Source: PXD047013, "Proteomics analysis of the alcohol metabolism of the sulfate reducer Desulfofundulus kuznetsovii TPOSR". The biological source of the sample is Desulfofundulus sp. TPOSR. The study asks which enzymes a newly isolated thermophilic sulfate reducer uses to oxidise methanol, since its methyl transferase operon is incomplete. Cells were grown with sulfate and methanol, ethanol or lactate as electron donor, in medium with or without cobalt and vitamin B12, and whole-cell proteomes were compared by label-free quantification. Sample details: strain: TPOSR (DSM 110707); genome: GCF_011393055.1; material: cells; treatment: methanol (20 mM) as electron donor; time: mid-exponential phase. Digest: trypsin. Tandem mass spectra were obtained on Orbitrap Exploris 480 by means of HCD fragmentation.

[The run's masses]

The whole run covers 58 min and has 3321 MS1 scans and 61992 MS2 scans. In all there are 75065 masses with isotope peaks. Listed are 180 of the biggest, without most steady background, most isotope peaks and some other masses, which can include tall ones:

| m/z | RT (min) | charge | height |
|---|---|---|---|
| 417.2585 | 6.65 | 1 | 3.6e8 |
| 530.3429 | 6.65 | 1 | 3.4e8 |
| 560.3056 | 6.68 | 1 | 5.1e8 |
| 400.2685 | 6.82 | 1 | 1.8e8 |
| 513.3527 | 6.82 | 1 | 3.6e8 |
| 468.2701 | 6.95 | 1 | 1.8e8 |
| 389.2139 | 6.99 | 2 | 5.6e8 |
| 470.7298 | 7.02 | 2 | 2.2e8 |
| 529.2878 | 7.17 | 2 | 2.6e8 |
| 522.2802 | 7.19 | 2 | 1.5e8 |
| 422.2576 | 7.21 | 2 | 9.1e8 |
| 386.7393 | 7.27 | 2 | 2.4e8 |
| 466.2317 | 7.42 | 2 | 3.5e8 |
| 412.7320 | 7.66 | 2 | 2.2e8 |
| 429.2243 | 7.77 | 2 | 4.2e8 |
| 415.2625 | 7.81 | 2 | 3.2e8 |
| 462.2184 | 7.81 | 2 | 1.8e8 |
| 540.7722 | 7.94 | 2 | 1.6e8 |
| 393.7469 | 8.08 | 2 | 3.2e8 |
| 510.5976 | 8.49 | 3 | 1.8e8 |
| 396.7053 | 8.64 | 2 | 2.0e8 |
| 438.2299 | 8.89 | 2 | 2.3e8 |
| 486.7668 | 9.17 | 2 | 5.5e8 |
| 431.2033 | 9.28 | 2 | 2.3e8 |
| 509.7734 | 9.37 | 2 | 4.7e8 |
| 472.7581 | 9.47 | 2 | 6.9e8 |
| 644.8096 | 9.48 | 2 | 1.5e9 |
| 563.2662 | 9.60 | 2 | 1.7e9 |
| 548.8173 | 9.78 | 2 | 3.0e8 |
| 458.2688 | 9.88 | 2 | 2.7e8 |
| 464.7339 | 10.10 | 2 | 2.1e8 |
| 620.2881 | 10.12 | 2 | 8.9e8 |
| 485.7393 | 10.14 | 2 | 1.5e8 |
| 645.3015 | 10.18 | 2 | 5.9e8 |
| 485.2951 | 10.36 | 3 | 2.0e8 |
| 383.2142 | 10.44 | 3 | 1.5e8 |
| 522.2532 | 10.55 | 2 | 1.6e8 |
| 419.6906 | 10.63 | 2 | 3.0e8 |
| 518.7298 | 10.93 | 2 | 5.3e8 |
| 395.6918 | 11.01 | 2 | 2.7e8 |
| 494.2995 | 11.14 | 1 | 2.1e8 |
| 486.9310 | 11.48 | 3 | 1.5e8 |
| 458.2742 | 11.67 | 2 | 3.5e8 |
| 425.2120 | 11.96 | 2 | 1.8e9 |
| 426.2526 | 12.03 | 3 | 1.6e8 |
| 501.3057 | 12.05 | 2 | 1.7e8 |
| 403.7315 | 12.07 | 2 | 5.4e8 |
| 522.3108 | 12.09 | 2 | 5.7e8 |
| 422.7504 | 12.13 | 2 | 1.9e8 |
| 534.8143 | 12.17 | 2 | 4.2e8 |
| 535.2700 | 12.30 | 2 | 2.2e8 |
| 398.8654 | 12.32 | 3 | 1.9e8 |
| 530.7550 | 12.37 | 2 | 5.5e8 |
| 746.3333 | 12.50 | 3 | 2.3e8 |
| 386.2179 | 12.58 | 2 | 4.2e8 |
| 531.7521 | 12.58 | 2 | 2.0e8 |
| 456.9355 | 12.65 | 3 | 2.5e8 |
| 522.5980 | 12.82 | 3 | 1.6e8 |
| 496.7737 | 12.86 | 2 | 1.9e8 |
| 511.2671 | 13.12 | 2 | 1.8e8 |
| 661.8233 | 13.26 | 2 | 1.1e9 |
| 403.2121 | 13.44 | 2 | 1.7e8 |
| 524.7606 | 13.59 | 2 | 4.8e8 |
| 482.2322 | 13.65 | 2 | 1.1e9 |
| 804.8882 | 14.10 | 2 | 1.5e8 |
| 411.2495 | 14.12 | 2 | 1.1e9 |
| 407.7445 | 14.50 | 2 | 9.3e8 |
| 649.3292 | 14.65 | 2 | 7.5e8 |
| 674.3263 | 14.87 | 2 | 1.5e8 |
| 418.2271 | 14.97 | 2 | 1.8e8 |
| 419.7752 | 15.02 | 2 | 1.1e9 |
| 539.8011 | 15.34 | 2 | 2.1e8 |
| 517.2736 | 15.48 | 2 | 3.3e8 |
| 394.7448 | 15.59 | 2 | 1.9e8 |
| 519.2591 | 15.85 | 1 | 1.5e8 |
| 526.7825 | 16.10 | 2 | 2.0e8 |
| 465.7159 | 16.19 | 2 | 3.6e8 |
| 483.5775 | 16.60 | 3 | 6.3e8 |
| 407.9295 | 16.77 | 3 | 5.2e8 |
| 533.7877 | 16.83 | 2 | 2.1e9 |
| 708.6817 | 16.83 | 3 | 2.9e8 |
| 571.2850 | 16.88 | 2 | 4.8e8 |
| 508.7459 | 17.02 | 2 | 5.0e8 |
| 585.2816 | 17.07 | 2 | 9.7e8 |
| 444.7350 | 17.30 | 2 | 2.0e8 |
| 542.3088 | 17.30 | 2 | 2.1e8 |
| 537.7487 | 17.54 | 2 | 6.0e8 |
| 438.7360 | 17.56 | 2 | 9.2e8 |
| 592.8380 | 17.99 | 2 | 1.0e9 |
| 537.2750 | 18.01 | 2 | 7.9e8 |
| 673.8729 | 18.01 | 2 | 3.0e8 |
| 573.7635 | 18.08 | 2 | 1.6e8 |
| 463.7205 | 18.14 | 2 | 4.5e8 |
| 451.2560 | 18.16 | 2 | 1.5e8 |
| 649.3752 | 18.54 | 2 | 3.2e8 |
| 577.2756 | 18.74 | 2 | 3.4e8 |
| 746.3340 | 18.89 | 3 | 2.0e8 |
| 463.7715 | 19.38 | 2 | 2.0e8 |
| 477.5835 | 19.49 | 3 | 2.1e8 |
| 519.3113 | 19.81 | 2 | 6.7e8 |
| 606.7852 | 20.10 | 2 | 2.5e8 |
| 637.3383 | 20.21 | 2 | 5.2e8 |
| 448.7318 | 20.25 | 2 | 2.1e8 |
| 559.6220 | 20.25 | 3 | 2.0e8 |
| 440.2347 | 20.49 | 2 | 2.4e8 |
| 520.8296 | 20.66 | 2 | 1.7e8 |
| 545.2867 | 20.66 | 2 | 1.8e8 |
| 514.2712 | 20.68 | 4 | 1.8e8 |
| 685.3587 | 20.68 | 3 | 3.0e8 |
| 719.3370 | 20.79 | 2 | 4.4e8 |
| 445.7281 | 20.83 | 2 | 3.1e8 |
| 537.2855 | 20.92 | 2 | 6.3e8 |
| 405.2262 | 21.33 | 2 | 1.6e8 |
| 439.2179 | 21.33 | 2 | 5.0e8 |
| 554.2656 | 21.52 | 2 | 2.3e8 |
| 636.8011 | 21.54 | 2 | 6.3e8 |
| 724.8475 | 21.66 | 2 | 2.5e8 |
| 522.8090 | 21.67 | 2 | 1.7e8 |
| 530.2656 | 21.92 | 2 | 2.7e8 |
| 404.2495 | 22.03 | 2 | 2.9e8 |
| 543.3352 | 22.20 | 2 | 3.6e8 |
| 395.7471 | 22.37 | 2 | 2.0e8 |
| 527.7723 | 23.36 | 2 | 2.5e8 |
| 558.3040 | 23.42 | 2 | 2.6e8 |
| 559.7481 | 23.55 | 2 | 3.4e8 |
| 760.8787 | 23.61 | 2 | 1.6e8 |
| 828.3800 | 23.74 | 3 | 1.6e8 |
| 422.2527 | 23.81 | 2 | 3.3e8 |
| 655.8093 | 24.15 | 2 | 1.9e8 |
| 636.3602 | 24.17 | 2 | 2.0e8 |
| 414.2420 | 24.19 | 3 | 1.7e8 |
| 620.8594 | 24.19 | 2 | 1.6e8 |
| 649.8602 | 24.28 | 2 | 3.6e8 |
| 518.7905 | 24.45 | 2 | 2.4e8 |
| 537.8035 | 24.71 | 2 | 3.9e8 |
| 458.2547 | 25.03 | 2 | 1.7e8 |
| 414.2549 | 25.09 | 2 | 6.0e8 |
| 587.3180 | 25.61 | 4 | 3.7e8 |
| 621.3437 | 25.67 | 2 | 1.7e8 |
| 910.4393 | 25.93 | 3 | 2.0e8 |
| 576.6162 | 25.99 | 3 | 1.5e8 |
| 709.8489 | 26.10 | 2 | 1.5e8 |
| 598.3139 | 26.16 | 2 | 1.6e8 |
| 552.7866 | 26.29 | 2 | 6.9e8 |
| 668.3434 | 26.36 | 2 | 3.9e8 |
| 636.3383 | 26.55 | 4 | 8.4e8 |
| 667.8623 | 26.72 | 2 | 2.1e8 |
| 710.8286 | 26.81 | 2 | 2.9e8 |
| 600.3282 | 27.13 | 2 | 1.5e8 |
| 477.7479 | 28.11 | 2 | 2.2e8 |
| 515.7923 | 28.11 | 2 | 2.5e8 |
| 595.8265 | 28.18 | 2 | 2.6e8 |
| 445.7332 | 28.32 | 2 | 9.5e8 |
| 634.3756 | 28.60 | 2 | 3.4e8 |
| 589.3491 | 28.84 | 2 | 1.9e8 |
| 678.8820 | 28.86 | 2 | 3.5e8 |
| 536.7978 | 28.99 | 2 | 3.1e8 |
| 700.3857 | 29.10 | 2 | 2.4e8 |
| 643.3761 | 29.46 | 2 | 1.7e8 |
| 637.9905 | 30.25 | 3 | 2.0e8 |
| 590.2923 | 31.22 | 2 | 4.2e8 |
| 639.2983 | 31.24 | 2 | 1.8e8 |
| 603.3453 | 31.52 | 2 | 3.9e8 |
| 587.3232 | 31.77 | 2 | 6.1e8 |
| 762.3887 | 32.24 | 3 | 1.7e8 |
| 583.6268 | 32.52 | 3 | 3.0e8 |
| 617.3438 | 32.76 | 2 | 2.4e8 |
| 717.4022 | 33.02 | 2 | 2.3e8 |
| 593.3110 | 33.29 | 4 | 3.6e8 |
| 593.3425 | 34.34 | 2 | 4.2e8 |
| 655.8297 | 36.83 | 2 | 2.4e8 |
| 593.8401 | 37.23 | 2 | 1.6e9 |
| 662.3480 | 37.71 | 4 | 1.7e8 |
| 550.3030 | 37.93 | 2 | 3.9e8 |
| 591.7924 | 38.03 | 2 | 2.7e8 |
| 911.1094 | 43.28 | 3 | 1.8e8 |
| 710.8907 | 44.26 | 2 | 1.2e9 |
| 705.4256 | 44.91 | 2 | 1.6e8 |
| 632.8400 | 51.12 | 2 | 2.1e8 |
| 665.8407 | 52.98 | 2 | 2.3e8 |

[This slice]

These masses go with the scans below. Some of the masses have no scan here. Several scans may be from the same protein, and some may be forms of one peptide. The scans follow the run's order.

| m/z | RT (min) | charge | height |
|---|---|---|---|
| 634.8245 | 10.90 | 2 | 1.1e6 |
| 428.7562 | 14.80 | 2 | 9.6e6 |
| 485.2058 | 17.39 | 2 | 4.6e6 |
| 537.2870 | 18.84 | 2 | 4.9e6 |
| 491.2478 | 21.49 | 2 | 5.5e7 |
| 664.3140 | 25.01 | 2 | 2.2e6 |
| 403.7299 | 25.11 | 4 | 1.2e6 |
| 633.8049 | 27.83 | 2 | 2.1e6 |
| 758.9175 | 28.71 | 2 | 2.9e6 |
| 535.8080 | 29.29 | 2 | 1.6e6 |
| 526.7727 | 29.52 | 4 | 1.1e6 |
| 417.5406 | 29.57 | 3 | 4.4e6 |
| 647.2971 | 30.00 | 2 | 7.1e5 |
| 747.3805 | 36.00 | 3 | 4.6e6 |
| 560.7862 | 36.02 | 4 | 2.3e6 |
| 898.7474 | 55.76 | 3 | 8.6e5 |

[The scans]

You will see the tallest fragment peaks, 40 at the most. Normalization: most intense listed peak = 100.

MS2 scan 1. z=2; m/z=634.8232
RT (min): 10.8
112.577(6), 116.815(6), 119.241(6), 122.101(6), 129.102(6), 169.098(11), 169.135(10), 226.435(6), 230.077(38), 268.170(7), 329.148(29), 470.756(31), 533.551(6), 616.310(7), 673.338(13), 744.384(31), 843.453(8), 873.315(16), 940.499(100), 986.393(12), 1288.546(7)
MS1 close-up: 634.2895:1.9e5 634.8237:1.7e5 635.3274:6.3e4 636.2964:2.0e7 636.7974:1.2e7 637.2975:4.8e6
Marked peaks:
230.077 b2
329.148 b3
470.756 y10^2+
616.310 y6
673.338 y7
744.384 y8
843.453 y9
940.499 y10
Peptide: NDVPVAGGNAAQR - 99%

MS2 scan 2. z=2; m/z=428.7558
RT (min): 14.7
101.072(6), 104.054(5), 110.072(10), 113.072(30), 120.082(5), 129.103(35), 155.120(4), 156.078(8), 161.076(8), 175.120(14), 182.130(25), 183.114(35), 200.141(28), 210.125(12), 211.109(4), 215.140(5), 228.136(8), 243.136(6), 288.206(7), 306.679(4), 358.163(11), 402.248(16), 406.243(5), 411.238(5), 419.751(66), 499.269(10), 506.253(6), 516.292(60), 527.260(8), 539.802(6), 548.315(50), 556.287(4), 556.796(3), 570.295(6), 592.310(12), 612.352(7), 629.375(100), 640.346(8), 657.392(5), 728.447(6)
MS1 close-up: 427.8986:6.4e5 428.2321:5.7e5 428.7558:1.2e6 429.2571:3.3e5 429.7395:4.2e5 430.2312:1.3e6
Marked peaks:
101.072 a1
175.120 y1
200.141 a2
210.125 b2-H2O
211.109 b2-NH3
228.136 b2
288.206 y2
306.679 y5-NH3^2+
402.248 y3
419.751 parent-H2O^2+
499.269 y4-NH3
516.292 y4
612.352 y5-NH3
629.375 y5
728.447 y6
Peptide: QVLNNLR - 99%

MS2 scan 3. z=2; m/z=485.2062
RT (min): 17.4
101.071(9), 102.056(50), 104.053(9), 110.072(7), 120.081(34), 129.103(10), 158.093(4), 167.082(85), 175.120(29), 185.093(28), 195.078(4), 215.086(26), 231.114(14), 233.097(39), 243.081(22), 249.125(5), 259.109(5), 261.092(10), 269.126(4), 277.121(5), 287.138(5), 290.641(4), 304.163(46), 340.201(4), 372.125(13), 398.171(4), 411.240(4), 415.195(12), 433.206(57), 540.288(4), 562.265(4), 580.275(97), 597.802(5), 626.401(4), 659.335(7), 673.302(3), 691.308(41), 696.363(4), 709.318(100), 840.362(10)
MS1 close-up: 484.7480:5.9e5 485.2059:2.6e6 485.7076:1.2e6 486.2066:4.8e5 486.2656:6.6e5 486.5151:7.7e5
Marked peaks:
102.056 a1
104.053 M immonium
120.081 F immonium
158.093 y1-NH3
175.120 y1
233.097 a2
243.081 b2-H2O
249.125 internal-EF-CO
259.109 internal-EF-H2O
261.092 b2
277.121 internal-EF
287.138 y2-NH3
290.641 y4^2+
304.163 y2
372.125 b3-H2O
415.195 y3-H2O
433.206 y3
562.265 y4-H2O
580.275 y4
691.308 y5-H2O
709.318 y5
840.362 y6
Peptide: EMEFEER - 99%

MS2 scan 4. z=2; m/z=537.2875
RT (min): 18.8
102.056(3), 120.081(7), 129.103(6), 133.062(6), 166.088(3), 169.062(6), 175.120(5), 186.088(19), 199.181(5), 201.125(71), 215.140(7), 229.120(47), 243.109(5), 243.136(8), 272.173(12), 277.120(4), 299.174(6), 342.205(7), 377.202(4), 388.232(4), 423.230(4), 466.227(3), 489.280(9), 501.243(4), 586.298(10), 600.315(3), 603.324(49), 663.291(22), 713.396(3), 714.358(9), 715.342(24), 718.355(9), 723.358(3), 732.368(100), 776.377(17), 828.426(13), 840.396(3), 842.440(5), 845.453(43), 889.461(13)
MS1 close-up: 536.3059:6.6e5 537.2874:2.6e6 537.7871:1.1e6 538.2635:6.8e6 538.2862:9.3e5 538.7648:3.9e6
Marked peaks:
102.056 E immonium
133.062 y1
201.125 a2
215.140 internal-IE-CO
229.120 b2
243.136 internal-IE
342.205 b3
388.232 y3
423.230 y7^2+
489.280 y4
501.243 internal-ENTR
586.298 y5-NH3
603.324 y5
714.358 y6-H2O
715.342 y6-NH3
732.368 y6
828.426 y7-NH3
842.440 b7
845.453 y7
Peptide: DLIENTRVN - 99%

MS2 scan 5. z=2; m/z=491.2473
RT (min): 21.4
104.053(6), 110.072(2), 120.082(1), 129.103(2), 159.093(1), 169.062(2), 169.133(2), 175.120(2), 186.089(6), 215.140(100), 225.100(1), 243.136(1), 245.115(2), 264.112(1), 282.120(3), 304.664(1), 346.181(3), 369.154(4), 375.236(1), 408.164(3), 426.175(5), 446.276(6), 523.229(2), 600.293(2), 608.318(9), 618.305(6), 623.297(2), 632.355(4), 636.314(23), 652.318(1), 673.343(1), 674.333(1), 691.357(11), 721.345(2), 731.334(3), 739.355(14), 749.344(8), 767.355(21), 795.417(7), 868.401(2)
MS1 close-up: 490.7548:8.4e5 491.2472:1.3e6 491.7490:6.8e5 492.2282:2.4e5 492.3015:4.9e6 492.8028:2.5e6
Marked peaks:
104.053 M immonium
110.072 H immonium
215.140 y2
225.100 internal-SH
264.112 b3-H2O
282.120 b3
346.181 y3
369.154 b4
408.164 b5-H2O
426.175 b5
523.229 b6
608.318 a7
618.305 b7-H2O
636.314 b7
739.355 a8
749.344 b8-H2O
767.355 b8
Peptide: GSHSGPLMPV - 99%

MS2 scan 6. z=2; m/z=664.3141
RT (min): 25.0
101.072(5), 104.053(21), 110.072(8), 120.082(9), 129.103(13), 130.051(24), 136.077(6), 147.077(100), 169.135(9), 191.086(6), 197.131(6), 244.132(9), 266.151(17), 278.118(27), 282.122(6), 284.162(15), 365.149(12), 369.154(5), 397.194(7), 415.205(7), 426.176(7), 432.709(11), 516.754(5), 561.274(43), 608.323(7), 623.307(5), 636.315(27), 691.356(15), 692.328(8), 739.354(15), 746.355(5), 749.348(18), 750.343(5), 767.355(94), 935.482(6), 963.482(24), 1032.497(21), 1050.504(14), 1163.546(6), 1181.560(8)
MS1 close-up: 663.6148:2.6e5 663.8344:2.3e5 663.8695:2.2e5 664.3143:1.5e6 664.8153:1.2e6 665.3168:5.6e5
Compared with scan 5, the neutral mass is about 346.13 Da heavier. Shared peaks include scan 5's b3, b4, b5, b7 and b8. Moved by the same mass: that scan's y2 to 561.274 (y5 here).
Marked peaks:
101.072 Q immonium
104.053 M immonium
110.072 H immonium
130.051 y1-NH3
147.077 y1
169.135 internal-PV-CO
197.131 internal-PV
266.151 internal-PVS-H2O
278.118 y2
282.122 b3
284.162 internal-PVS
365.149 y3
369.154 b4
415.205 internal-MPVS
426.176 b5
432.709 b9^2+
516.754 b11-H2O^2+
561.274 y5
608.323 a7
636.315 b7
749.348 b8-H2O
767.355 b8
935.482 a10
963.482 b10
1032.497 b11-H2O
1050.504 b11
1163.546 b12-H2O
1181.560 b12
Peptide: GSHSGPLMPVSMQ - 99%

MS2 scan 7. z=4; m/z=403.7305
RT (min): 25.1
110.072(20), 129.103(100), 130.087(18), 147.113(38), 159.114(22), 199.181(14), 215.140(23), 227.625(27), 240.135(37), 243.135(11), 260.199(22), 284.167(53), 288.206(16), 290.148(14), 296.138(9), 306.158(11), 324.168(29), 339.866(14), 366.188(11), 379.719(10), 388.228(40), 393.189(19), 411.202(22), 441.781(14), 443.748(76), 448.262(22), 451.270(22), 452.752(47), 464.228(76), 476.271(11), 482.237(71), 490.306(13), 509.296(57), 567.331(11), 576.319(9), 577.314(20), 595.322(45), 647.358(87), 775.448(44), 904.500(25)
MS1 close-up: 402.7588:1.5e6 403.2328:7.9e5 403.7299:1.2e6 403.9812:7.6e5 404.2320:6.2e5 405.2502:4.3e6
Marked peaks:
110.072 H immonium
129.103 y1-H2O
130.087 y1-NH3
147.113 y1
159.114 a2
215.140 internal-IE-CO
243.135 internal-IE
260.199 y2
296.138 internal-HSA
306.158 b3-H2O
324.168 b3
339.866 y9^3+
379.719 y7-NH3^2+
388.228 y7^2+
393.189 b4-H2O
411.202 b4
443.748 y8-H2O^2+
448.262 y4
452.752 y8^2+
464.228 b5-H2O
482.237 b5
509.296 y9^2+
567.331 a6
576.319 y5
577.314 b6-H2O
595.322 b6
647.358 y6
775.448 y7
904.500 y8
Peptide: SVHSALIEKAQGMLK - 99%

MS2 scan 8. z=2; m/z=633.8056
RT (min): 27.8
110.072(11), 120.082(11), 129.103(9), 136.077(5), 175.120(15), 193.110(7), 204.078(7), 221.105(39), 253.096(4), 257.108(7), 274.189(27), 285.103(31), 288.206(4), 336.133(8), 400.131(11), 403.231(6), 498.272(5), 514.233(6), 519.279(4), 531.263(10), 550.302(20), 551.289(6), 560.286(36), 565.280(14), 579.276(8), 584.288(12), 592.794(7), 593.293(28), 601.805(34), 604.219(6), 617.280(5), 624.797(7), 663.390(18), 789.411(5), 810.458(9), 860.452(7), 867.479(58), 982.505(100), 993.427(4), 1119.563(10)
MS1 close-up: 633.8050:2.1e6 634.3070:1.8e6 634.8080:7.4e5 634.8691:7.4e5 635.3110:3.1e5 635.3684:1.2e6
Marked peaks:
110.072 H immonium
120.082 F immonium
175.120 y1
221.105 b2-CH4SO
253.096 internal-HD
257.108 a2
274.189 y2
285.103 b2
336.133 b3-CH4SO
400.131 b3
403.231 y3
550.302 y4
560.286 y9^2+
601.805 parent-CH4SO^2+
604.219 b5
624.797 parent-H2O^2+
663.390 y5
810.458 y6
867.479 y7
982.505 y8
993.427 b8
1119.563 y9
Peptide: M[Oxidation]HDGFLFEVR - 50% / M[Oxidation]HDGFIFEVR - 50%
I/L variants: identical fragment masses.

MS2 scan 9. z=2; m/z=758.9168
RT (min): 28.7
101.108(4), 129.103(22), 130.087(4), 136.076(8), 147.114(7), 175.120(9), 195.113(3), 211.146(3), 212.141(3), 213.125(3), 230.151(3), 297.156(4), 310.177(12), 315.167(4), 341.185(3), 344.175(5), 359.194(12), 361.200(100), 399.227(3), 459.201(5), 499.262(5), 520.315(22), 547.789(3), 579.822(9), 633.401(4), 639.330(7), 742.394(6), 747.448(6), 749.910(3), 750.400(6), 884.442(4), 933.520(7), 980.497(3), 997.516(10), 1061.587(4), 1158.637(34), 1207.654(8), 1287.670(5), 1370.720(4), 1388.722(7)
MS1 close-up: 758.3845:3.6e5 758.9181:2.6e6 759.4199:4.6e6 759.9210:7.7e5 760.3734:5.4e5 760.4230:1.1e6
Marked peaks:
101.108 a1
129.103 y1-H2O
130.087 y1-NH3
136.076 Y immonium
147.114 y1
211.146 internal-LP
212.141 b2-H2O
213.125 b2-NH3
230.151 b2
310.177 y2
341.185 b3-H2O
359.194 b3
499.262 b9^2+
520.315 y4
547.789 b10^2+
579.822 y10^2+
633.401 y5
639.330 internal-PGAWNL
747.448 y6
749.910 parent-H2O^2+
750.400 parent-NH3^2+
933.520 y7
980.497 b9-NH3
997.516 b9
1061.587 y9
1158.637 y10
1207.654 b11
1287.670 y11
1370.720 b12
1388.722 y12
Peptide: KTEPGAWNLPLYK - 99%

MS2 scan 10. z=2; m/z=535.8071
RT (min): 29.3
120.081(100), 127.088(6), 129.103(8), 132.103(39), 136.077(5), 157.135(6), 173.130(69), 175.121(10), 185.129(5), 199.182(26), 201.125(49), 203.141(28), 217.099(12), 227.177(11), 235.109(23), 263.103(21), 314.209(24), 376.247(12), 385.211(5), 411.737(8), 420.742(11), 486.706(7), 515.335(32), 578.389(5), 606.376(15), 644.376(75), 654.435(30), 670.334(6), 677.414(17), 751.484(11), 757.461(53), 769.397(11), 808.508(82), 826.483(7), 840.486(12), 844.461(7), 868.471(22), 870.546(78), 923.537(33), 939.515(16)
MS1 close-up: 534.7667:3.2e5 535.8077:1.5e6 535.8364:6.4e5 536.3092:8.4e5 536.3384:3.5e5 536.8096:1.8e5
Marked peaks:
120.081 F immonium
132.103 y1
185.129 y2-H2O
203.141 y2
235.109 a2
263.103 b2
376.247 y7^2+
385.211 b7^2+
654.435 y6
670.334 b6
751.484 y7
769.397 b7
808.508 y8
868.471 b8
923.537 y9
939.515 b9
Peptide: FDGPPRVVAL - 99%

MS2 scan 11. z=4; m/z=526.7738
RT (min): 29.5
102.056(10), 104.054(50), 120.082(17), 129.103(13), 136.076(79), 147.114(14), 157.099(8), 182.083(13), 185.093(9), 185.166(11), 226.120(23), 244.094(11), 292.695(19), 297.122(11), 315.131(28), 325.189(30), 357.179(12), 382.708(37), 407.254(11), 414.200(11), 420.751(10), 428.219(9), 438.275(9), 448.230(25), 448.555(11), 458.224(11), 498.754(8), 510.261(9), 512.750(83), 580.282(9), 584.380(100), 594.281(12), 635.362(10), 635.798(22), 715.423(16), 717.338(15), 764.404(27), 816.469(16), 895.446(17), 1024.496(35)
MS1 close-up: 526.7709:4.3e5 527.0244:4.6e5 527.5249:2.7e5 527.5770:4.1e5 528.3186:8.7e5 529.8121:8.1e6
Marked peaks:
102.056 E immonium
104.054 M immonium
129.103 y1-H2O
136.076 Y immonium
147.114 y1
226.120 internal-PQ
292.695 y5^2+
325.189 internal-PQV
382.708 b6^2+
407.254 b3
438.275 internal-PQVL
448.230 b7^2+
512.750 b8^2+
584.380 y5
594.281 b9^2+
635.362 b5
635.798 b10-H2O^2+
715.423 y6
764.404 b6
816.469 y7
895.446 b7
1024.496 b8
Peptide: RLHLDEMEYTTMPQVLK - 99%

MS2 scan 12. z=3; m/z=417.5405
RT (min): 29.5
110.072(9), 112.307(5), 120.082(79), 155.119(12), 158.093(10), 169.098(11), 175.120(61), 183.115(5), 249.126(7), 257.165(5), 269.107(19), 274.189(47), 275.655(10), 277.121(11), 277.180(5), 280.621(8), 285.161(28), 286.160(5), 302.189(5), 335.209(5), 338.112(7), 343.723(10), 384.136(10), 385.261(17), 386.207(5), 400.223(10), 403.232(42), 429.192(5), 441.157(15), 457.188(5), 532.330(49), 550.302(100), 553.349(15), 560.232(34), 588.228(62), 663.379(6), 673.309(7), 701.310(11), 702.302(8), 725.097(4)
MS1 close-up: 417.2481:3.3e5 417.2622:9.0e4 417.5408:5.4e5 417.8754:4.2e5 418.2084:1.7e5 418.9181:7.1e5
Marked peaks:
110.072 H immonium
120.082 F immonium
158.093 y1-NH3
175.120 y1
249.126 internal-FE-CO
257.165 y2-NH3
269.107 b2
274.189 y2
275.655 y4^2+
277.121 internal-FE
384.136 b3
386.207 y3-NH3
403.232 y3
441.157 b4
457.188 internal-HDGF
550.302 y4
560.232 a5
588.228 b5
663.379 y5
701.310 b6
Peptide: MHDGFLFEVR - 50% / MHDGFIFEVR - 50%
I/L variants: identical fragment masses.

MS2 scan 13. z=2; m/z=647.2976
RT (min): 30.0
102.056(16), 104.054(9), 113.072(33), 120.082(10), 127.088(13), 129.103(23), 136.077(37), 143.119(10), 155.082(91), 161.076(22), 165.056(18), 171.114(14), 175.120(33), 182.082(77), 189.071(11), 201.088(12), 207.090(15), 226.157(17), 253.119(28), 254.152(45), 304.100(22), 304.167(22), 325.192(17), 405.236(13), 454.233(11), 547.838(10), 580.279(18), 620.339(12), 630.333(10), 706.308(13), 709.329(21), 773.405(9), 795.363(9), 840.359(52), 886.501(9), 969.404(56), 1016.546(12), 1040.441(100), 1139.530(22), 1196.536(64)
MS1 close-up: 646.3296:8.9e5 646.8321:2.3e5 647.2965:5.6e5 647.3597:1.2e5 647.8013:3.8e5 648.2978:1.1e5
Relative to scan 3, this peptide measures about 324.18 Da heavier. The peaks in common include scan 3's y1, y2, y4, y5 and y6.
Marked peaks:
102.056 E immonium
104.054 M immonium
120.082 F immonium
127.088 a2
143.119 internal-VA-CO
155.082 b2
171.114 internal-VA
175.120 y1
201.088 internal-AE
226.157 a3
254.152 b3
304.167 y2
325.192 b4
454.233 b5
580.279 y4
709.329 y5
840.359 y6
969.404 y7
1040.441 y8
1139.530 y9
1196.536 y10
Peptide: PGVAEMEFEER - 99%

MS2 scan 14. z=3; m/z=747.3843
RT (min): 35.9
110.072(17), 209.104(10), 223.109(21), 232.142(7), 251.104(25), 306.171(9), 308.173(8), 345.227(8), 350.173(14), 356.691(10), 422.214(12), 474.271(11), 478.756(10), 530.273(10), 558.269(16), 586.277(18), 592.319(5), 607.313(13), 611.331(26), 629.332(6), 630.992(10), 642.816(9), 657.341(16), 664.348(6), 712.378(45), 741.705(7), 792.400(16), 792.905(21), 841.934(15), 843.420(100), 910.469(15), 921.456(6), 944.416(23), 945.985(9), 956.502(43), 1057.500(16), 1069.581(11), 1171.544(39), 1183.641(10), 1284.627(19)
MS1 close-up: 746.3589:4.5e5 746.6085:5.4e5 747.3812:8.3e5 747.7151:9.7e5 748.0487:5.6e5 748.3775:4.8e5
Marked peaks:
110.072 H immonium
209.104 internal-AH
223.109 a2
232.142 y2
251.104 b2
306.171 y5^2+
308.173 internal-VAH
345.227 y3
350.173 b3
356.691 y6^2+
422.214 y7^2+
474.271 y4
478.756 y8^2+
530.273 a5
558.269 b5
586.277 b11^2+
592.319 y10^2+
611.331 y5
630.992 y17^3+
642.816 b12^2+
657.341 b6
712.378 y6
741.705 parent-NH3^3+
792.400 y14^2+
792.905 y14^2+ isotope
841.934 y15^2+
843.420 y7
910.469 y16^2+
944.416 b9
945.985 y17^2+
956.502 y8
1057.500 b10
1069.581 y9
1171.544 b11
1183.641 y10
1284.627 b12
Peptide: SYVAHVGDDINLIMTHELGR - 99%

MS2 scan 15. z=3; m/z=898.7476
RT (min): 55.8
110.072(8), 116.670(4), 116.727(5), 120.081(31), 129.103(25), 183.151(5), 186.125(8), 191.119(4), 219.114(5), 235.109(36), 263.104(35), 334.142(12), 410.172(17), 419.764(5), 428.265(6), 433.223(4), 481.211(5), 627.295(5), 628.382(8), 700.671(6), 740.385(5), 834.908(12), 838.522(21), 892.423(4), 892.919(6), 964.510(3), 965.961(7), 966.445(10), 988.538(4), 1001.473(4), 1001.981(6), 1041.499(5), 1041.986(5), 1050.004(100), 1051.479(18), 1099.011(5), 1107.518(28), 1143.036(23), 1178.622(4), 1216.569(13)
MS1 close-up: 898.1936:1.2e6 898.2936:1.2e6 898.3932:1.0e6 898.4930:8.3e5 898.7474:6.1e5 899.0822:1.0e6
Marked peaks:
120.081 F immonium
191.119 internal-FA-CO
219.114 internal-FA
235.109 a2
263.104 b2
334.142 internal-FAD
410.172 b3
481.211 b4
627.295 y5
740.385 y6
834.908 y14^2+
892.423 y15^2+
892.919 y15^2+ isotope
965.961 y16^2+
966.445 y8-NH3
1001.473 y17^2+
1001.981 y17^2+ isotope
1041.499 y18-NH3^2+
1050.004 y18^2+
1099.011 y19-NH3^2+
1107.518 y19^2+
1143.036 y20^2+
1216.569 y21^2+
Peptide: DFFADPAFDQARQMANEIASYMR - 90%

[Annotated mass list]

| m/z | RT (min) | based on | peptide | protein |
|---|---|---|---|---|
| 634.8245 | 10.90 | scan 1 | NDVPVAGGNAAQR | DUF1156 domain-containing protein (A0A6N7ISJ9) |
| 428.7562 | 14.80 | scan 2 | QVLNNLR | methylmalonyl-CoA mutase (A0A1M6BJS7) |
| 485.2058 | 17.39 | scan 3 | EMEFEER | fbp |
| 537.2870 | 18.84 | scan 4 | DLIENTRVN | fbp |
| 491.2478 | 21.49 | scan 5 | GSHSGPLMPV | fbp |
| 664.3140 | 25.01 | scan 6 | GSHSGPLMPVSMQ | fbp |
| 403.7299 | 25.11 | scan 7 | SVHSALIEKAQGMLK | fbp |
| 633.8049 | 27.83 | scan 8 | M[Oxidation]HDGFLFEVR (I or L uncertain) | fbp |
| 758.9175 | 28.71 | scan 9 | KTEPGAWNLPLYK | fbp |
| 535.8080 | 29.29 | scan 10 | FDGPPRVVAL | fbp |
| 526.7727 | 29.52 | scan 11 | RLHLDEMEYTTMPQVLK | fbp |
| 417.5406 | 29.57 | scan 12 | MHDGFLFEVR (I or L uncertain) | fbp |
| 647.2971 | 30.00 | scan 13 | PGVAEMEFEER | fbp |
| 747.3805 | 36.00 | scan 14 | SYVAHVGDDINLIMTHELGR | fbp |
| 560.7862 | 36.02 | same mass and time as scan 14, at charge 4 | SYVAHVGDDINLIMTHELGR | fbp |
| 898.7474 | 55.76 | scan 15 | DFFADPAFDQARQMANEIASYMR | fbp |

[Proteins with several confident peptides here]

- Scans 3, 4, 5, 6, 7, 8, 9, 10, 11, 12, 13, 14 and 15: 12 peptides of Fructose-1,6-bisphosphate aldolase/phosphatase (fbp, A0A1M6EZI1, Desulfofundulus thermosubterraneus). These scans cover residues 22-36, 44-63, 109-119, 131-143, 160-178, 265-277, 284-293, 307-329 and 338-354 of its 364 residues.